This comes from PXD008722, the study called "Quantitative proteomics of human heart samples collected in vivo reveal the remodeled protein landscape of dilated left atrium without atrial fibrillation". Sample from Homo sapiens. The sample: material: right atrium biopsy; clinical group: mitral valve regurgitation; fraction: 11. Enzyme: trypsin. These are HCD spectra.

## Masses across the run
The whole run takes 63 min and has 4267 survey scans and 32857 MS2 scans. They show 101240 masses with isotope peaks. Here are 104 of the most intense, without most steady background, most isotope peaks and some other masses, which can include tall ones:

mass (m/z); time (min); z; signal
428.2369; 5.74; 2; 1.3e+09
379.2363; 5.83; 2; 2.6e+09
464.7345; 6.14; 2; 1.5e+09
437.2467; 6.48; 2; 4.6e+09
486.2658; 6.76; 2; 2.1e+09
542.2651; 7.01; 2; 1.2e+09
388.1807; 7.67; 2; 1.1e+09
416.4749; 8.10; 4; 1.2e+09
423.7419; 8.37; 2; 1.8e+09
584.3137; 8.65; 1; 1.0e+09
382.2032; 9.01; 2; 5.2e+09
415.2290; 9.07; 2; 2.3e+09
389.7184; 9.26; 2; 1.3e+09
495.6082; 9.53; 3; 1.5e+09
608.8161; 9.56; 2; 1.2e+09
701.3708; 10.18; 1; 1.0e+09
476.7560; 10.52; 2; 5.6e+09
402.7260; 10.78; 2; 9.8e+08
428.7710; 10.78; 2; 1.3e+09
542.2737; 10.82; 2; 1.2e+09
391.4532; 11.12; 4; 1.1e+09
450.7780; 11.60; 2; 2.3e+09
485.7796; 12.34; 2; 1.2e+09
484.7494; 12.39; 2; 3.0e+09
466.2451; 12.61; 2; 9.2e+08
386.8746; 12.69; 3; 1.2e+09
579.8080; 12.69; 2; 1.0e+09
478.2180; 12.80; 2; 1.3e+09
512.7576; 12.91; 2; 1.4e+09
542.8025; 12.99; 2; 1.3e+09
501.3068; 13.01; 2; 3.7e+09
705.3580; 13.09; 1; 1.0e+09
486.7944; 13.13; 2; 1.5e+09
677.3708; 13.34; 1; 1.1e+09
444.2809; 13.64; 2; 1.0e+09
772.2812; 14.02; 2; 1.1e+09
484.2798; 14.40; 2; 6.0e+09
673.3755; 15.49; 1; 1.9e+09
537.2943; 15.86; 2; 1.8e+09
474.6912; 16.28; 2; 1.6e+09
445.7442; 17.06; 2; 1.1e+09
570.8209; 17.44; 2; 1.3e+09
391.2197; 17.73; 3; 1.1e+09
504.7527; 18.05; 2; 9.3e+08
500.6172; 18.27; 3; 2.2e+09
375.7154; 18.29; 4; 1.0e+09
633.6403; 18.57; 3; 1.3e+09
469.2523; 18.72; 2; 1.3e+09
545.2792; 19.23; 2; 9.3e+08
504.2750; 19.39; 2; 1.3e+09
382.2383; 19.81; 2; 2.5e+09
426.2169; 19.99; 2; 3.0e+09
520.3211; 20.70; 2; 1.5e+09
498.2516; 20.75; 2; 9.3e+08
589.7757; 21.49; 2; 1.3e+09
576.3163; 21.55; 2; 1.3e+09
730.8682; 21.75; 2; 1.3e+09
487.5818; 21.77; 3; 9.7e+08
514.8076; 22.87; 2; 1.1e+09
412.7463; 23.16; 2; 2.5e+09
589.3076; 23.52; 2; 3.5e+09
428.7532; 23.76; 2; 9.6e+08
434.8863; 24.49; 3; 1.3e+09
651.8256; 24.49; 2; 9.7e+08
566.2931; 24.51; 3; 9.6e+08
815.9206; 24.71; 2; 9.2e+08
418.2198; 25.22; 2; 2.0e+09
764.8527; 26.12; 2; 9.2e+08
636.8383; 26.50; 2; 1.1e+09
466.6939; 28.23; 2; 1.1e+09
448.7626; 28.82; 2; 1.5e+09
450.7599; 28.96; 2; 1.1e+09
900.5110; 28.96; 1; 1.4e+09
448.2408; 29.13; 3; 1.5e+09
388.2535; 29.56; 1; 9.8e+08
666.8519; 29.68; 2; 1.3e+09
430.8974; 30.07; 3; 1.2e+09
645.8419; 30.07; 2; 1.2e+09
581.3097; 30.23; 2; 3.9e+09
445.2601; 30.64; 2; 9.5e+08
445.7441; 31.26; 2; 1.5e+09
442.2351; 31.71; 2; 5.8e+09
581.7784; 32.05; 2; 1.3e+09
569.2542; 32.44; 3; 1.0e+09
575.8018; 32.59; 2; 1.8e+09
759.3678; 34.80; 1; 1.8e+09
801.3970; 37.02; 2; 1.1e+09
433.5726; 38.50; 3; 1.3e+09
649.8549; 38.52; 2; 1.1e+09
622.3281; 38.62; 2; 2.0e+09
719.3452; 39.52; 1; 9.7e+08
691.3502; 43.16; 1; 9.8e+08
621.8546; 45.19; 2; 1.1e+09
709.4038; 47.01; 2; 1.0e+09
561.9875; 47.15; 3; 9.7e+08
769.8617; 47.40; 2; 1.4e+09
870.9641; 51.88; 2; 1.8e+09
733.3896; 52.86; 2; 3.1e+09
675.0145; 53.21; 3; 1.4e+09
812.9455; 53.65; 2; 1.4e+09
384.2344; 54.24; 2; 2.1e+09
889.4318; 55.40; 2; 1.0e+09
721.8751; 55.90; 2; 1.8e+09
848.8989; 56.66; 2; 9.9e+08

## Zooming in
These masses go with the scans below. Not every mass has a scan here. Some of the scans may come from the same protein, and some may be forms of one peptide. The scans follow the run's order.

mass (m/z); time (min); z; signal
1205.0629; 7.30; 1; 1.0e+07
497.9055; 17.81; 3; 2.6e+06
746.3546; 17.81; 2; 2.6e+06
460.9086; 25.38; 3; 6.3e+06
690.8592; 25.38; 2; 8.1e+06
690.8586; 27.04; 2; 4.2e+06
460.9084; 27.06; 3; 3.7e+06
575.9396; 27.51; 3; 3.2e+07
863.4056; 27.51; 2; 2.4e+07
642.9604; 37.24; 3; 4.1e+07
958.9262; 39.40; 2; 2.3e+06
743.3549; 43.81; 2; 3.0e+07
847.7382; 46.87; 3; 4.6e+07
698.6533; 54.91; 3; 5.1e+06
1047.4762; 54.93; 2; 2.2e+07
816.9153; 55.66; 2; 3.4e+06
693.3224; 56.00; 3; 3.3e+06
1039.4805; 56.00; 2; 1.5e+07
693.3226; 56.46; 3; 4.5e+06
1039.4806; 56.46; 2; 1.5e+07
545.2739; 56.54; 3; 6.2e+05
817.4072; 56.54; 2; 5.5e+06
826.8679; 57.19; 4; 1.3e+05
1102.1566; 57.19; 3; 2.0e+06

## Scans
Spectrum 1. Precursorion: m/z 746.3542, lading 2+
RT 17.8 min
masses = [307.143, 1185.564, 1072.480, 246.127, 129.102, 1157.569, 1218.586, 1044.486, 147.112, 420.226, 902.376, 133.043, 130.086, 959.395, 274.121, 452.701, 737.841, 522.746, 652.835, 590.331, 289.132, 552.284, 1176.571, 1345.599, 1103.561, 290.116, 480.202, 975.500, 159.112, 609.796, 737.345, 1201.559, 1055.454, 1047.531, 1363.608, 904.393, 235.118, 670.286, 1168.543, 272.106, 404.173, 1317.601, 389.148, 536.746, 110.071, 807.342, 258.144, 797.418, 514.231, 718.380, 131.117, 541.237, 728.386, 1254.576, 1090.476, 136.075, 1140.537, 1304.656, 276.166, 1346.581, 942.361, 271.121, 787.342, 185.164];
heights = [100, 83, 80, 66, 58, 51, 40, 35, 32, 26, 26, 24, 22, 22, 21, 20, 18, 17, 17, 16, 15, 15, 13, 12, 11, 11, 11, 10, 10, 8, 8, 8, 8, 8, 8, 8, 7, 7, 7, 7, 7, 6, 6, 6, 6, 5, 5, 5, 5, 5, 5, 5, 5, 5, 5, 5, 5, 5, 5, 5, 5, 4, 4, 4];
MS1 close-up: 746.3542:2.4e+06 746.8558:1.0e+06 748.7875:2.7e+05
What each peak is: 147.11 y1 +K | 307.14 y2 +C[+57.0215] | 420.23 y3 +I | 590.33 y5 +GI | 975.50 y8 +NRD | 1103.56 y9 +Q | 552.28 y9(2+) | 1218.59 y10 +D | 609.80 y10(2+) | 274.12 b2 +C[+57.0215]I | 389.15 b3 +D | 787.34 b6 +QNR | 902.38 b7 +D | 959.40 b8 +G | 480.20 b8(2+) | 1072.48 b9 +I | 536.75 b9(2+) | 1185.56 b10 +I | 1345.60 b11 +C[+57.0215] | 129.10 y1-H2O | 130.09 y1-NH3 | 289.13 y2-H2O | 290.12 y2-NH3 | 1201.56 y10-NH3 | 1055.45 b9-NH3 | 1168.54 b10-NH3 | 133.04 a1 | 246.13 a2 | 1044.49 a9 | 1157.57 a10 | 1317.60 a11 | 737.35 prec-H2O(2+) | 737.84 prec-NH3(2+)
Plausible peptides:
  C[+57.0215]IDQNRDGIIC[+57.0215]K, very strong

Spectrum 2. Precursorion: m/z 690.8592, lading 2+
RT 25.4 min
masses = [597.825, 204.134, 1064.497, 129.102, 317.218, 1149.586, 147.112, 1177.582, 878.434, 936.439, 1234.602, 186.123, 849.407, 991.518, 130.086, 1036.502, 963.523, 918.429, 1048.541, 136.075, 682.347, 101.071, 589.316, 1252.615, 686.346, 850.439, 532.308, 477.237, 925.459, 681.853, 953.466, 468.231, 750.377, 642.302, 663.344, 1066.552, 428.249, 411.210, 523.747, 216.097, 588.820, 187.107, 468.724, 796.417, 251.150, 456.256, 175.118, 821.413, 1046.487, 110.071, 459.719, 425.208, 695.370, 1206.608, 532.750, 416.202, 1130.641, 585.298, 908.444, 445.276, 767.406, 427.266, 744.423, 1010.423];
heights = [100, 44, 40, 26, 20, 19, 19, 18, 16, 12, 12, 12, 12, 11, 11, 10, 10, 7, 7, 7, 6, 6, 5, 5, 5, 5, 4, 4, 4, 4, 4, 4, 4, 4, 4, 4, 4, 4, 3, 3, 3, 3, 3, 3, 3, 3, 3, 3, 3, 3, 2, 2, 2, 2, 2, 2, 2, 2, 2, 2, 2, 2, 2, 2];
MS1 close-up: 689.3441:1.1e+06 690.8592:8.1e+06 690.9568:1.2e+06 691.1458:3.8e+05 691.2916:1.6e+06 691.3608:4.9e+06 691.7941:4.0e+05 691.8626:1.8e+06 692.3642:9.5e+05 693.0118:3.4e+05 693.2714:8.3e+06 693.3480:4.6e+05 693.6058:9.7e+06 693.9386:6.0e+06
What each peak is: 147.11 y1 +K | 204.13 y2 +G | 317.22 y3 +L | 445.28 y4 +Q | 532.31 y5 +S | 695.37 y6 +Y | 796.42 y7 +T | 925.46 y8 +E | 597.83 y10(2+) +LR | 456.26 b4 | 585.30 b5 +E | 686.35 b6 +T | 849.41 b7 +Y | 425.21 b7(2+) | 936.44 b8 +S | 468.72 b8(2+) | 1064.50 b9 +Q | 532.75 b9(2+) | 1177.58 b10 +L | 1234.60 b11 +G | 129.10 y1-H2O | 130.09 y1-NH3 | 186.12 y2-H2O | 187.11 y2-NH3 | 427.27 y4-H2O | 428.25 y4-NH3 | 588.82 y10-H2O(2+) | 589.32 y10-NH3(2+) | 416.20 b7-H2O(2+) | 918.43 b8-H2O | 459.72 b8-H2O(2+) | 1046.49 b9-H2O | 523.75 b9-H2O(2+) | 821.41 a7 | 908.44 a8 | 1036.50 a9 | 1149.59 a10 | 1206.61 a11 | 681.85 prec-H2O(2+) | 682.35 prec-NH3(2+) | 216.10 internal-SQ | 101.07 Q immonium | 136.08 Y immonium
Plausible peptides:
  ADLRETYSQLGK, very strong

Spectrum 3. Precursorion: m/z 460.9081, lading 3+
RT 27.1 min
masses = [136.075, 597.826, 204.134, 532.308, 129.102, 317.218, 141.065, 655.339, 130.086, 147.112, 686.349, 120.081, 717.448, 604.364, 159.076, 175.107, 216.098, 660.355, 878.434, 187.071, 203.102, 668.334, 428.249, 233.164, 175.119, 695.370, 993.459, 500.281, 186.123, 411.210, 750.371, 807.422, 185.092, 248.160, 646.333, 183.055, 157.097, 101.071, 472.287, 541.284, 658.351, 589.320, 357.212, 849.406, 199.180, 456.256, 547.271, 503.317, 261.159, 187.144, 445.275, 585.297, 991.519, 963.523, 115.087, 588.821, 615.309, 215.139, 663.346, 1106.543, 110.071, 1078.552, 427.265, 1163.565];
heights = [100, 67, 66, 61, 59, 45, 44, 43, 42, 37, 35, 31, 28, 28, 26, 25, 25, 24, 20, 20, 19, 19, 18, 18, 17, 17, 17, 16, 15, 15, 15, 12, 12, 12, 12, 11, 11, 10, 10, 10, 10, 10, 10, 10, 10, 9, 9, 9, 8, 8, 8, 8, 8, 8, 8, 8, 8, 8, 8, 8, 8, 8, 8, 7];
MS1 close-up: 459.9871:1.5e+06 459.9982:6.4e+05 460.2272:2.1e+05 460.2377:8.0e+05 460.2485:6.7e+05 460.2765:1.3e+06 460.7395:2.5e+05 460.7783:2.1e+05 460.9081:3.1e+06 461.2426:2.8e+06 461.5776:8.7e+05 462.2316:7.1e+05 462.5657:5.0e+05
The same neutral mass as scan 2, at another charge, but 2 min later. Shared peaks include scan 2's b7, y1, y2, y3, y4, y5, y6 and y10(2+).
What each peak is: 147.11 y1 +K | 204.13 y2 +G | 317.22 y3 +L | 445.28 y4 +Q | 532.31 y5 +S | 695.37 y6 +Y | 541.28 y9(2+) +RET | 597.83 y10(2+) +L | 655.34 y11(2+) +D | 187.07 b2 +AD | 456.26 b4 +LR | 585.30 b5 +E | 686.35 b6 +T | 849.41 b7 +Y | 129.10 y1-H2O | 130.09 y1-NH3 | 186.12 y2-H2O | 427.27 y4-H2O | 428.25 y4-NH3 | 588.82 y10-H2O(2+) | 646.33 y11-H2O(2+) | 668.33 b6-H2O | 159.08 a2 | 658.35 a6 | 216.10 internal-SQ | 500.28 internal-LRET | 101.07 Q immonium | 136.08 Y immonium | 589.32 y10-H2O(2+)+i
Plausible peptides:
  ADLRETYSQLGK, very strong

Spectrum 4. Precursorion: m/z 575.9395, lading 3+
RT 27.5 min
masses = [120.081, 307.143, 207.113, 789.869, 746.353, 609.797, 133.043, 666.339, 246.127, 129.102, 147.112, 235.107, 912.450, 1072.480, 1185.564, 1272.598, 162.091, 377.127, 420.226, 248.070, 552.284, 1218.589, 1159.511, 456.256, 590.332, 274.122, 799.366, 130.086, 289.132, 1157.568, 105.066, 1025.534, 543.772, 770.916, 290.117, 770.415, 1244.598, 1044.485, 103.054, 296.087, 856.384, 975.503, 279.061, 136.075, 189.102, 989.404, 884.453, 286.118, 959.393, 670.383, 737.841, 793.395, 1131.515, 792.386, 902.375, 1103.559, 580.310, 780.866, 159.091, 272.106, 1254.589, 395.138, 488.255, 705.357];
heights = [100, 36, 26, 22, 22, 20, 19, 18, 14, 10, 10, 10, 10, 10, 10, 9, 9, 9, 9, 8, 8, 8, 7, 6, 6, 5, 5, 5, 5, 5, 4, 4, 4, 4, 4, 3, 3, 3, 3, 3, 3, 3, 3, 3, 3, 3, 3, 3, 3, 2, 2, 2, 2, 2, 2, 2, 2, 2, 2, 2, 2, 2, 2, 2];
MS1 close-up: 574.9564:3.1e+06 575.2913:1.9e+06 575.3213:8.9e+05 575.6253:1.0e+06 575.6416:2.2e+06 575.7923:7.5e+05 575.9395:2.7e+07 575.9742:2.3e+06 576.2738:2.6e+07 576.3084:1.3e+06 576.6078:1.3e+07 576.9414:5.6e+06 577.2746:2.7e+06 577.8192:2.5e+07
Against scan 1, this peptide measures about 234.10 Da heavier. Recurring here: that scan's y2, y3, y5, y8, y9, y9(2+), y10 and y10(2+).
What each peak is: 147.11 y1 +K | 307.14 y2 +C[+57.0215] | 420.23 y3 +I | 590.33 y5 +GI | 705.36 y6 +D | 975.50 y8 +NR | 488.26 y8(2+) | 1103.56 y9 +Q | 552.28 y9(2+) | 1218.59 y10 +D | 609.80 y10(2+) | 666.34 y11(2+) +I | 746.35 y12(2+) +C[+57.0215] | 789.87 y13(2+) +S | 235.11 b2 +FS | 395.14 b3 +C[+57.0215] | 129.10 y1-H2O | 130.09 y1-NH3 | 289.13 y2-H2O | 290.12 y2-NH3 | 543.77 y9-NH3(2+) | 737.84 y12-NH3(2+) | 780.87 y13-H2O(2+) | 377.13 b3-H2O | 207.11 a2 | 246.13 internal-C[+57.0215]I-CO | 248.07 internal-SC[+57.0215] | 274.12 internal-C[+57.0215]I | 120.08 F immonium | 133.04 C(cam) immonium
Plausible peptides:
  FSC[+57.0215]IDQNRDGIIC[+57.0215]K, very strong

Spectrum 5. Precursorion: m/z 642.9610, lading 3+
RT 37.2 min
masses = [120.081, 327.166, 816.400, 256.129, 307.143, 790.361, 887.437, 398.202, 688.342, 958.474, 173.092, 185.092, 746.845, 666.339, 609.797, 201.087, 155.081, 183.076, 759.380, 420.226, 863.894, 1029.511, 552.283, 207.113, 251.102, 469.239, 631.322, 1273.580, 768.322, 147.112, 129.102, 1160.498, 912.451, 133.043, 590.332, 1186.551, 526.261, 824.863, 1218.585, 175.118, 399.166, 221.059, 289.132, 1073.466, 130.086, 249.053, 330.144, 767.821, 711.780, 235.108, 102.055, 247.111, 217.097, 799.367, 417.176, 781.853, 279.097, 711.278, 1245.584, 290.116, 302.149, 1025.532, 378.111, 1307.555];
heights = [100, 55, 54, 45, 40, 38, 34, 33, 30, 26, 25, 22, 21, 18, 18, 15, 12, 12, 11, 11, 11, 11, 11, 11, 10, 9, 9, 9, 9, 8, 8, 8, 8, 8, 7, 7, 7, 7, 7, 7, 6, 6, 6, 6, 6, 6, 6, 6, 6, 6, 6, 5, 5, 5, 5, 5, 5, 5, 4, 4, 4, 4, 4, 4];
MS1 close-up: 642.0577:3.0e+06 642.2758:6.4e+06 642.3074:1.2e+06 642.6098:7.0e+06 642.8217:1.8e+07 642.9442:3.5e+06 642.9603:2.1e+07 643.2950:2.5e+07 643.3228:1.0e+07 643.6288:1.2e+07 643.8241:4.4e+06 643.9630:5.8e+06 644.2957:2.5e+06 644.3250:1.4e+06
What each peak is: none made
Plausible peptides: unknown

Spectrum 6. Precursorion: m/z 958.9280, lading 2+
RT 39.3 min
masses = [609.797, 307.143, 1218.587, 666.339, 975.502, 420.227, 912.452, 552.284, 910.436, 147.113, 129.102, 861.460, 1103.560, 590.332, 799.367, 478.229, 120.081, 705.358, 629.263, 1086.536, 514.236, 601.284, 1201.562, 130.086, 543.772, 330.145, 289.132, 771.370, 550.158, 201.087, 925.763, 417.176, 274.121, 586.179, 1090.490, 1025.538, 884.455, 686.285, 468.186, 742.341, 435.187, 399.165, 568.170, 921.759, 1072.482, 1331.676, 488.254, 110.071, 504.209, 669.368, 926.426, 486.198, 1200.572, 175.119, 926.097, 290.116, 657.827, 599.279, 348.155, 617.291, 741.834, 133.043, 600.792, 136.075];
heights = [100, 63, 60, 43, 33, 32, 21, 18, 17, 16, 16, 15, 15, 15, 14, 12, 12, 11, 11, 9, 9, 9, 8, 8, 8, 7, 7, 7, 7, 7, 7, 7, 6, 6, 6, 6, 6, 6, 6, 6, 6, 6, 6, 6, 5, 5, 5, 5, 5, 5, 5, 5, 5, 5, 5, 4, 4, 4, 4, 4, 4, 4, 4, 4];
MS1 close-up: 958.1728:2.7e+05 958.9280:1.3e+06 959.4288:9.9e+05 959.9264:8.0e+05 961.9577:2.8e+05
Against scan 4, this peptide measures about 191.04 Da heavier. Recurring here: scan 4's y6, y8, y8(2+), y9, y9(2+), y10, y10(2+) and y11(2+). Shifted by that mass: scan 4's b3 to 586.18 (b5 here).
What each peak is: 147.11 y1 +K | 307.14 y2 +C[+57.0215] | 420.23 y3 +I | 590.33 y5 +GI | 705.36 y6 +D | 861.46 y7 +R | 975.50 y8 +N | 488.25 y8(2+) | 1103.56 y9 +Q | 552.28 y9(2+) | 1218.59 y10 +D | 609.80 y10(2+) | 1331.68 y11 +I | 666.34 y11(2+) | 741.83 y12(2+) +C[+47.9847] | 201.09 b2 +EA | 348.16 b3 +F | 435.19 b4 +S | 586.18 b5 +C[+47.9847] | 129.10 y1-H2O | 130.09 y1-NH3 | 289.13 y2-H2O | 290.12 y2-NH3 | 1086.54 y9-NH3 | 543.77 y9-NH3(2+) | 1200.57 y10-H2O | 1201.56 y10-NH3 | 600.79 y10-H2O(2+) | 601.28 y10-NH3(2+) | 657.83 y11-NH3(2+) | 330.15 b3-H2O | 417.18 b4-H2O | 568.17 b5-H2O | 274.12 internal-IC[+57.0215] | 514.24 internal-DQNR | 120.08 F immonium | 133.04 C(cam) immonium | 742.34 y12(2+)+i
Plausible peptides:
  EAFSC[+47.9847]IDQNRDGIIC[+57.0215]K, strong

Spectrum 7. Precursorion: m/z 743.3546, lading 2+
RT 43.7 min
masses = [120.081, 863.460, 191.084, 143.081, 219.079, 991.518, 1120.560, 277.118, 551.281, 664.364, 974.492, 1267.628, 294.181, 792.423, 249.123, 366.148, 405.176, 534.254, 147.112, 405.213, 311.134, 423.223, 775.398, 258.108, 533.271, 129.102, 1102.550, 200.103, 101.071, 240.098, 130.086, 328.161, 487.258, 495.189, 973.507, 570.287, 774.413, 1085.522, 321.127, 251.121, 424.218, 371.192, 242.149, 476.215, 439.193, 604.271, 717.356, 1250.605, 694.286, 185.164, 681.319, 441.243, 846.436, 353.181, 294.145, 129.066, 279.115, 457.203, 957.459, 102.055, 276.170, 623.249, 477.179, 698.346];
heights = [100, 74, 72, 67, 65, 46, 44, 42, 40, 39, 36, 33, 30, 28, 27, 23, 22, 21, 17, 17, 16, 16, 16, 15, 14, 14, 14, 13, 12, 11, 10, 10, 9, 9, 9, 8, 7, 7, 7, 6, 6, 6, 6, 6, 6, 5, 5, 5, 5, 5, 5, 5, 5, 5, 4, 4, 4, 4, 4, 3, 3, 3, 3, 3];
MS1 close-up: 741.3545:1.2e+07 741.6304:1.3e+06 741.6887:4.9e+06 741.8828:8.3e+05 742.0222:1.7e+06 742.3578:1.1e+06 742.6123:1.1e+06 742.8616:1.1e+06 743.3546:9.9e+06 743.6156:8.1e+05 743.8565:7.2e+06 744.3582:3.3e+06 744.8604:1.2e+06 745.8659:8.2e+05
What each peak is: 147.11 y1 +K | 294.18 y2 +F | 423.22 y3 +E | 551.28 y4 +Q | 664.36 y5 +I | 792.42 y6 +Q | 863.46 y7 +A | 991.52 y8 +Q | 1120.56 y9 +E | 1267.63 y10 +F | 219.08 b2 +SM | 366.15 b3 +F | 495.19 b4 +E | 623.25 b5 +Q | 694.29 b6 +A | 129.10 y1-H2O | 130.09 y1-NH3 | 276.17 y2-H2O | 405.21 y3-H2O | 533.27 y4-H2O | 534.25 y4-NH3 | 774.41 y6-H2O | 775.40 y6-NH3 | 846.44 y7-NH3 | 973.51 y8-H2O | 974.49 y8-NH3 | 487.26 y8-H2O(2+) | 1102.55 y9-H2O | 1250.61 y10-NH3 | 477.18 b4-H2O | 191.08 a2 | 200.10 internal-QA | 240.10 internal-EQ-H2O | 242.15 internal-QI | 249.12 internal-FE-CO | 251.12 internal-MF-CO | 258.11 internal-EQ | 277.12 internal-FE | 279.12 internal-MF | 328.16 internal-QAQ | 353.18 internal-IQE-H2O | 371.19 internal-IQE | 405.18 internal-FEQ | 441.24 internal-QAQI | 457.20 internal-EQAQ | 476.22 internal-FEQA | 101.07 Q immonium | 102.06 E immonium | 120.08 F immonium
Plausible peptides:
  SMFEQAQIQEFK, very strong

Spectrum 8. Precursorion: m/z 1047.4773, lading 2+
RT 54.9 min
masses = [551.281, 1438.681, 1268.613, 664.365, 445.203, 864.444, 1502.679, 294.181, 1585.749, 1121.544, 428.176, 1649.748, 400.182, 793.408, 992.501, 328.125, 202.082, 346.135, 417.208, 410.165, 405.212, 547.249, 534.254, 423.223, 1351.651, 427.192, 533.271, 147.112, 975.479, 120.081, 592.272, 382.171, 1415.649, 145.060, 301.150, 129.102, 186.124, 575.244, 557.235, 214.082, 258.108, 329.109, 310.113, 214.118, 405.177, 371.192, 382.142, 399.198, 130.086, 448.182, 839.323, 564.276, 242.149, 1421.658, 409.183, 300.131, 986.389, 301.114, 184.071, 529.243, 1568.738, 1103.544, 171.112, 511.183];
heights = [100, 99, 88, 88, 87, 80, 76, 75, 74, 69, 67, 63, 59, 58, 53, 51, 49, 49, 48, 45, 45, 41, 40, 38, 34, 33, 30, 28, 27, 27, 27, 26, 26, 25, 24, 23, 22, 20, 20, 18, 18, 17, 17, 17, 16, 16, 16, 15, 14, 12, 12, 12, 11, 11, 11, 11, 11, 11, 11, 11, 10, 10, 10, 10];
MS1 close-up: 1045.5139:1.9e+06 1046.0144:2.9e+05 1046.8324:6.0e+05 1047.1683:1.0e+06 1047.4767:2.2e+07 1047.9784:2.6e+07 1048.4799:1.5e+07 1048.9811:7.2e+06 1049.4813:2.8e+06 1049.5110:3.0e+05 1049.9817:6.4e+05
Compared with scan 7, the neutral mass is about 608.25 Da heavier. Shared peaks include that scan's y1, y2, y3, y4 and y5.
What each peak is: 147.11 y1 +K | 294.18 y2 +F | 423.22 y3 +E | 551.28 y4 +Q | 664.37 y5 +I | 793.41 y6 +Q[+0.9840] | 864.44 y7 +A | 992.50 y8 +Q | 1121.54 y9 +E | 1268.61 y10 +F | 1415.65 y11 +M[+15.9949] | 1502.68 y12 +S | 1649.75 y13 +F | 145.06 b2 +GS | 346.14 b4 +SN | 445.20 b5 +V | 592.27 b6 +F | 129.10 y1-H2O | 130.09 y1-NH3 | 405.21 y3-H2O | 533.27 y4-H2O | 534.25 y4-NH3 | 975.48 y8-NH3 | 1103.54 y9-H2O | 1351.65 y11-CH4SO | 1438.68 y12-CH4SO | 1585.75 y13-CH4SO | 214.08 b3-H2O | 328.13 b4-H2O | 329.11 b4-NH3 | 427.19 b5-H2O | 428.18 b5-NH3 | 575.24 b6-NH3 | 417.21 a5 | 564.28 a6 | 184.07 internal-SN-H2O | 186.12 internal-NV-CO | 202.08 internal-SN | 214.12 internal-NV | 242.15 internal-IQ | 258.11 internal-EQ | 301.15 internal-SNV | 371.19 internal-Q[+0.9840]IQ | 382.14 internal-FSM[+15.9949] | 405.18 internal-FEQ | 511.18 internal-SM[+15.9949]FE | 120.08 F immonium
Plausible peptides:
  GSSNVFSM[+15.9949]FEQAQ[+0.9840]IQEFK, very strong

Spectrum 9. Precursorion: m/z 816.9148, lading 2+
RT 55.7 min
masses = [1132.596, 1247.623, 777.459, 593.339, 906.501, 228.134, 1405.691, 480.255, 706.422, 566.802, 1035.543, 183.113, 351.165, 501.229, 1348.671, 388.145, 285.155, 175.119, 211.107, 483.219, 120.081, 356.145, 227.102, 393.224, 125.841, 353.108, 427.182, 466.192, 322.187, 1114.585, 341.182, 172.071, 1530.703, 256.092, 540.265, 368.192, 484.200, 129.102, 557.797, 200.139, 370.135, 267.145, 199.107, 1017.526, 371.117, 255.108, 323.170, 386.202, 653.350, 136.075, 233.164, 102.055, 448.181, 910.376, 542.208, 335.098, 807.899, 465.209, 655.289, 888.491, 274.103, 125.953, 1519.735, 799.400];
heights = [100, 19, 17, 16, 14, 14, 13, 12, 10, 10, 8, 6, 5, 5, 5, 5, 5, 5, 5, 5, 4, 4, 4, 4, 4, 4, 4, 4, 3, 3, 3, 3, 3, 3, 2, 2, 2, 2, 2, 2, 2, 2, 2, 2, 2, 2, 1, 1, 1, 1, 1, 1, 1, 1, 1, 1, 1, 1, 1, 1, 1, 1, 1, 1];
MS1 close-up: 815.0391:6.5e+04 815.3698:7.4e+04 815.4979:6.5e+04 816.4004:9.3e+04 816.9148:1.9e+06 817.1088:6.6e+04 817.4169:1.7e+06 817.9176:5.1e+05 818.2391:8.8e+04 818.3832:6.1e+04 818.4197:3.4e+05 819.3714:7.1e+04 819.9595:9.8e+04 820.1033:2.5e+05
What each peak is: 175.12 y1 +R | 322.19 y2 +F | 393.22 y3 +A | 480.26 y4 +S | 593.34 y5 +L | 706.42 y6 +I | 777.46 y7 +A | 906.50 y8 +E | 1035.54 y9 +E | 1132.60 y10 +P | 566.80 y10(2+) | 1247.62 y11 +D | 1348.67 y12 +T | 1405.69 y13 +G | 1519.74 y14 +N | 228.13 b2 +LN | 285.16 b3 +G | 386.20 b4 +T | 501.23 b5 +D | 888.49 y8-H2O | 1017.53 y9-H2O | 1114.59 y10-H2O | 557.80 y10-H2O(2+) | 211.11 b2-NH3 | 267.15 b3-H2O | 368.19 b4-H2O | 483.22 b5-H2O | 484.20 b5-NH3 | 910.38 b9-NH3 | 200.14 a2 | 172.07 internal-NG | 199.11 internal-PE-CO | 227.10 internal-PE | 256.09 internal-GTD-H2O | 274.10 internal-GTD | 356.15 internal-PEE | 388.15 internal-NGTD | 427.18 internal-PEEA | 540.27 internal-PEEAI | 653.35 internal-PEEAIL | 102.06 E immonium | 120.08 F immonium
Plausible peptides:
  LNGTDPEEAILSAFR, very strong

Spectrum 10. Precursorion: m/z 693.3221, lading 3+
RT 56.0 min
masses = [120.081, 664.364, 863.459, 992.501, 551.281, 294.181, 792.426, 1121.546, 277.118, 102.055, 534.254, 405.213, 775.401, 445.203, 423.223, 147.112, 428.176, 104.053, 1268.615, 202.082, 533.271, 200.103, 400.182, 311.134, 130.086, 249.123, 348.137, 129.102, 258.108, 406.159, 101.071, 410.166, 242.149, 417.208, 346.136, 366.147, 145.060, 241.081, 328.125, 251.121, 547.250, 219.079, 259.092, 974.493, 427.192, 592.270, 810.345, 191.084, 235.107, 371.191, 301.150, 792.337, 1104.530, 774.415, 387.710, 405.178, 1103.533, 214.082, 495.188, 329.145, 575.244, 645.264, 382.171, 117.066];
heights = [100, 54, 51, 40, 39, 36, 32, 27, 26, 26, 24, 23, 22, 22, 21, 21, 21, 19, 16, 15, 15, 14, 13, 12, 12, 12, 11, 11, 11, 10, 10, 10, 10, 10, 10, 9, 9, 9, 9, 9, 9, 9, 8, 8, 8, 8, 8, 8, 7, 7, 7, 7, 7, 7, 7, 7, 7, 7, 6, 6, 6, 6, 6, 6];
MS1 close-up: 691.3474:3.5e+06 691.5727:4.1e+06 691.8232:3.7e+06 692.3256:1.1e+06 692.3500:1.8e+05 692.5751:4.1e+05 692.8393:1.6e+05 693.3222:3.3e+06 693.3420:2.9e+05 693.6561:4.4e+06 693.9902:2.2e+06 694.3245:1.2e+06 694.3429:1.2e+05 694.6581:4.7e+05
Compared with scan 8, the neutral mass is about 16.00 Da lighter. Recurring here: scan 8's y1, y2, y3, y4, y5, y8, y9 and y10.
What each peak is: 147.11 y1 +K | 294.18 y2 +F | 423.22 y3 +E | 551.28 y4 +Q | 664.36 y5 +I | 792.43 y6 +Q | 863.46 y7 +A | 992.50 y8 +Q[+0.9840] | 1121.55 y9 +E | 1268.62 y10 +F | 145.06 b2 +GS | 346.14 b4 +SN | 445.20 b5 +V | 592.27 b6 +F | 810.35 b8 +SM | 129.10 y1-H2O | 130.09 y1-NH3 | 405.21 y3-H2O | 533.27 y4-H2O | 534.25 y4-NH3 | 774.42 y6-H2O | 775.40 y6-NH3 | 387.71 y6-H2O(2+) | 974.49 y8-H2O | 1103.53 y9-H2O | 214.08 b3-H2O | 328.13 b4-H2O | 427.19 b5-H2O | 428.18 b5-NH3 | 575.24 b6-NH3 | 792.34 b8-H2O | 117.07 a2 | 417.21 a5 | 191.08 internal-SM-CO | 200.10 internal-AQ | 202.08 internal-SN | 219.08 internal-SM | 235.11 internal-FS | 241.08 internal-EQ[+0.9840]-H2O | 242.15 internal-QI | 249.12 internal-FE-CO | 258.11 internal-QE | 259.09 internal-EQ[+0.9840] | 277.12 internal-FE | 301.15 internal-SNV | 329.15 internal-Q[+0.9840]AQ | 348.14 internal-FSM-H2O | 366.15 internal-FSM | 371.19 internal-IQE | 405.18 internal-QEF | 406.16 internal-FEQ[+0.9840] | 495.19 internal-SMFE | 101.07 Q immonium | 102.06 E immonium | 104.05 M immonium | 120.08 F immonium | 1104.53 y9-H2O+i
Plausible peptides:
  GSSNVFSMFEQ[+0.9840]AQIQEFK, very strong

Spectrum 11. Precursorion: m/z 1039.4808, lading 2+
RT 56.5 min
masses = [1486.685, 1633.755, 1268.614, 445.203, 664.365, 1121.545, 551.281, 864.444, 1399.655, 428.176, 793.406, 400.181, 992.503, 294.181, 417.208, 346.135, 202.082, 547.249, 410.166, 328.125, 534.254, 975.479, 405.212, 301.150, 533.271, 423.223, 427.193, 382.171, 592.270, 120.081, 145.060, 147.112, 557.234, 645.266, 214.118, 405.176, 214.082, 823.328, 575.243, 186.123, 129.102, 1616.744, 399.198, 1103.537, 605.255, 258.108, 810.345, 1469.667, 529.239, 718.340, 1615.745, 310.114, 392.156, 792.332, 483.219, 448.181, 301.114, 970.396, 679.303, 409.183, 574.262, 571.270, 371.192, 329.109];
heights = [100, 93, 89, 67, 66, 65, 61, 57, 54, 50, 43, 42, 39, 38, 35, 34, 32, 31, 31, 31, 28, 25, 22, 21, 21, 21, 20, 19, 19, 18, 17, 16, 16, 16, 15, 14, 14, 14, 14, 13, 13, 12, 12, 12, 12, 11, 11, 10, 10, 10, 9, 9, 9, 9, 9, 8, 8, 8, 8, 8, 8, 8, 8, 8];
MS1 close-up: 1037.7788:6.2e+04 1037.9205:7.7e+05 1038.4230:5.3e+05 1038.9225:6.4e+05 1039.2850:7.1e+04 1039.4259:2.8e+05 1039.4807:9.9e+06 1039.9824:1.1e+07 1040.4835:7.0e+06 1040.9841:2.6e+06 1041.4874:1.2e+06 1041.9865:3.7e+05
Same neutral mass as scan 10, at another charge and at about the same time. A modification may sit on another residue here, which would move the fragments between the two sites. The peaks in common include that scan's y1, y2, y3, y4, y5, y8, y9 and y10.
What each peak is: 147.11 y1 +K | 294.18 y2 +F | 423.22 y3 +E | 551.28 y4 +Q | 664.37 y5 +I | 793.41 y6 +Q[+0.9840] | 864.44 y7 +A | 992.50 y8 +Q | 1121.55 y9 +E | 1268.61 y10 +F | 1399.66 y11 +M | 1486.69 y12 +S | 1633.76 y13 +F | 145.06 b2 +GS | 346.14 b4 +SN | 445.20 b5 +V | 592.27 b6 +F | 679.30 b7 +S | 810.35 b8 +M | 129.10 y1-H2O | 405.21 y3-H2O | 533.27 y4-H2O | 534.25 y4-NH3 | 975.48 y8-NH3 | 1103.54 y9-H2O | 1469.67 y12-NH3 | 1615.75 y13-H2O | 214.08 b3-H2O | 328.13 b4-H2O | 329.11 b4-NH3 | 427.19 b5-H2O | 428.18 b5-NH3 | 574.26 b6-H2O | 575.24 b6-NH3 | 792.33 b8-H2O | 417.21 a5 | 186.12 internal-NV-CO | 202.08 internal-SN | 214.12 internal-NV | 258.11 internal-EQ | 301.15 internal-SNV | 371.19 internal-Q[+0.9840]IQ | 405.18 internal-FEQ | 120.08 F immonium | 1616.74 y13-H2O+i
Plausible peptides:
  GSSNVFSMFEQAQ[+0.9840]IQEFK, very strong

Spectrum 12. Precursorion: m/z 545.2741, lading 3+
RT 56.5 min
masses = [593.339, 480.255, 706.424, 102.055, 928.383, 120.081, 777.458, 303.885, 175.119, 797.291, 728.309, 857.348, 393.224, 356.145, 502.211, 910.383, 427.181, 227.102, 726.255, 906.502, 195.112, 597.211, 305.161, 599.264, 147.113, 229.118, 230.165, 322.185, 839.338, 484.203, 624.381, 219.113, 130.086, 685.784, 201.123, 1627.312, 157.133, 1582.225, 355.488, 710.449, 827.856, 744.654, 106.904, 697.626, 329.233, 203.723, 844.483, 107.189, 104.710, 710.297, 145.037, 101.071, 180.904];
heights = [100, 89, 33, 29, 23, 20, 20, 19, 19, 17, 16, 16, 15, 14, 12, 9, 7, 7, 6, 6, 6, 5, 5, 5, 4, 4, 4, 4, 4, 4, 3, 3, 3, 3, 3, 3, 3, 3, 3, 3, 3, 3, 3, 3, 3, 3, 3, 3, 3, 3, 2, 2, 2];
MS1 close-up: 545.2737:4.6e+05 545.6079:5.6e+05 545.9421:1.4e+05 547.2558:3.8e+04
Relative to scan 9, the neutral mass is about 0.99 Da heavier. Recurring here: scan 9's y1, y2, y3, y4, y5, y6, y7 and y8. Shifted by that mass: that scan's b2 to 229.12, b5 to 502.21.
What each peak is: 175.12 y1 +R | 322.19 y2 +F | 393.22 y3 +A | 480.26 y4 +S | 593.34 y5 +L | 706.42 y6 +I | 777.46 y7 +A | 906.50 y8 +E | 229.12 b2 +LN[+0.9840] | 502.21 b5 +GTD | 599.26 b6 +P | 728.31 b7 +E | 857.35 b8 +E | 928.38 b9 +A | 305.16 y2-NH3 | 484.20 b5-H2O | 710.30 b7-H2O | 839.34 b8-H2O | 910.38 b9-H2O | 201.12 a2 | 219.11 internal-AF | 227.10 internal-PE | 356.15 internal-PEE | 427.18 internal-PEEA | 102.06 E immonium | 120.08 F immonium
Plausible peptides:
  LN[+0.9840]GTDPEEAILSAFR, very strong

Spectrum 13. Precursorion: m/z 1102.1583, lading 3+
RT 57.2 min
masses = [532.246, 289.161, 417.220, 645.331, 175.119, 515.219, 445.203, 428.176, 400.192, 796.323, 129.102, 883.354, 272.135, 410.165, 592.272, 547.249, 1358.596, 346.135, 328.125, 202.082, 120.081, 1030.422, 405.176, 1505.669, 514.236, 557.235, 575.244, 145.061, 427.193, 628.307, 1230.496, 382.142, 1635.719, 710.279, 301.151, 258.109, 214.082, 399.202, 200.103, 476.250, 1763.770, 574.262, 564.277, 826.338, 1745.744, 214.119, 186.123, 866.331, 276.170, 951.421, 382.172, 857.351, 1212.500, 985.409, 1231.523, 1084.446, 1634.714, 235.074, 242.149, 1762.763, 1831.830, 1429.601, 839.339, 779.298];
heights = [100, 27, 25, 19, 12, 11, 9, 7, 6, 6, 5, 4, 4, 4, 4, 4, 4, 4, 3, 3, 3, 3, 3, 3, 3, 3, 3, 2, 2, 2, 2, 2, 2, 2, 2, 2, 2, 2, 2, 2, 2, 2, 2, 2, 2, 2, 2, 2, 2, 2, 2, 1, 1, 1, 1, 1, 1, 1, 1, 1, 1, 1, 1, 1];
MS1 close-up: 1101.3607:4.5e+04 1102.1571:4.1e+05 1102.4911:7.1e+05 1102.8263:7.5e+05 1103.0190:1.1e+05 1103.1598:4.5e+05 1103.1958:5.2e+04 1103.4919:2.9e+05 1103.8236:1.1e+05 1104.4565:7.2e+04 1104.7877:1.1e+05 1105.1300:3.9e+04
Against scan 8, the neutral mass is about 1210.51 Da heavier. The peaks in common include scan 8's b2, b4, b5 and b6.
What each peak is: 175.12 y1 +R | 289.16 y2 +N | 417.22 y3 +Q | 532.25 y4 +D | 645.33 y5 +I | 796.32 y6 +C[+47.9847] | 883.35 y7 +S | 1030.42 y8 +F | 1358.60 y11 +KEA | 1505.67 y12 +F | 1634.71 y13 +E | 1762.76 y14 +Q | 145.06 b2 +GS | 346.14 b4 +SN | 445.20 b5 +V | 592.27 b6 +F | 826.34 b8 +SM[+15.9949] | 1429.60 b13 | 272.14 y2-NH3 | 400.19 y3-NH3 | 514.24 y4-H2O | 515.22 y4-NH3 | 628.31 y5-NH3 | 779.30 y6-NH3 | 866.33 y7-NH3 | 1745.74 y14-NH3 | 214.08 b3-H2O | 328.13 b4-H2O | 427.19 b5-H2O | 428.18 b5-NH3 | 574.26 b6-H2O | 575.24 b6-NH3 | 1084.45 b10-H2O | 1212.50 b11-H2O | 564.28 a6 | 186.12 internal-NV-CO | 200.10 internal-QA | 202.08 internal-SN | 214.12 internal-NV | 235.07 internal-SM[+15.9949] | 242.15 internal-QI | 258.11 internal-EQ | 276.17 internal-FK | 301.15 internal-SNV | 382.14 internal-FSM[+15.9949] | 405.18 internal-FEQ | 476.25 internal-FKEA | 120.08 F immonium | 1635.72 y13+i | 1763.77 y14+i
Plausible peptides:
  GSSNVFSM[+15.9949]FEQAQIQEFKEAFSC[+47.9847]IDQNR, strong

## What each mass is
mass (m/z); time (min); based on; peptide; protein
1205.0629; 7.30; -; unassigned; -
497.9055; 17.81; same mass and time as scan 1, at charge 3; C[+57.0215]IDQNRDGIIC[+57.0215]K; MYL7
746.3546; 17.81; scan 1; C[+57.0215]IDQNRDGIIC[+57.0215]K; MYL7
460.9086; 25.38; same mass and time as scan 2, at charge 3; ADLRETYSQLGK; MYL7
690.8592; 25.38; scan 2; ADLRETYSQLGK; MYL7
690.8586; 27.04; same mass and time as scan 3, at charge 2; ADLRETYSQLGK; MYL7
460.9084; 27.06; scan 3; ADLRETYSQLGK; MYL7
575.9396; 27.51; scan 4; FSC[+57.0215]IDQNRDGIIC[+57.0215]K; MYL7
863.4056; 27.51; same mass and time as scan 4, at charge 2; FSC[+57.0215]IDQNRDGIIC[+57.0215]K; MYL7
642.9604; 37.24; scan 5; unassigned; -
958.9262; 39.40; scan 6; EAFSC[+47.9847]IDQNRDGIIC[+57.0215]K; MYL7
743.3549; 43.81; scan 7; SMFEQAQIQEFK; MYL7
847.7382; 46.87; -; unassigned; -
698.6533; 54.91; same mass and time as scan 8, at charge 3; GSSNVFSM[+15.9949]FEQAQ[+0.9840]IQEFK; MYL7
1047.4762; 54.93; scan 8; GSSNVFSM[+15.9949]FEQAQ[+0.9840]IQEFK; MYL7
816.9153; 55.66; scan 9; LNGTDPEEAILSAFR; MYL7
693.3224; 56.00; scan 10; GSSNVFSMFEQ[+0.9840]AQIQEFK; MYL7
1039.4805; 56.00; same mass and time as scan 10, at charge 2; GSSNVFSMFEQ[+0.9840]AQIQEFK; MYL7
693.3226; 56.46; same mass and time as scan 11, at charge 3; GSSNVFSMFEQAQ[+0.9840]IQEFK; MYL7
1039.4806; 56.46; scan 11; GSSNVFSMFEQAQ[+0.9840]IQEFK; MYL7
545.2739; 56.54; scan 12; LN[+0.9840]GTDPEEAILSAFR; MYL7
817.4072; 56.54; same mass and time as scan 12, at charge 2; LN[+0.9840]GTDPEEAILSAFR; MYL7
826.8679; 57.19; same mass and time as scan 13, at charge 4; GSSNVFSM[+15.9949]FEQAQIQEFKEAFSC[+47.9847]IDQNR; MYL7
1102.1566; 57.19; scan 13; GSSNVFSM[+15.9949]FEQAQIQEFKEAFSC[+47.9847]IDQNR; MYL7

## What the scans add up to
- Scans 1, 2, 3, 4, 6, 7, 8, 9, 10, 11, 12 and 13: 8 peptides of Myosin regulatory light chain 2, atrial isoform (MYL7, Q01449). These scans cover residues 21-66 and 98-112 of its 175 residues.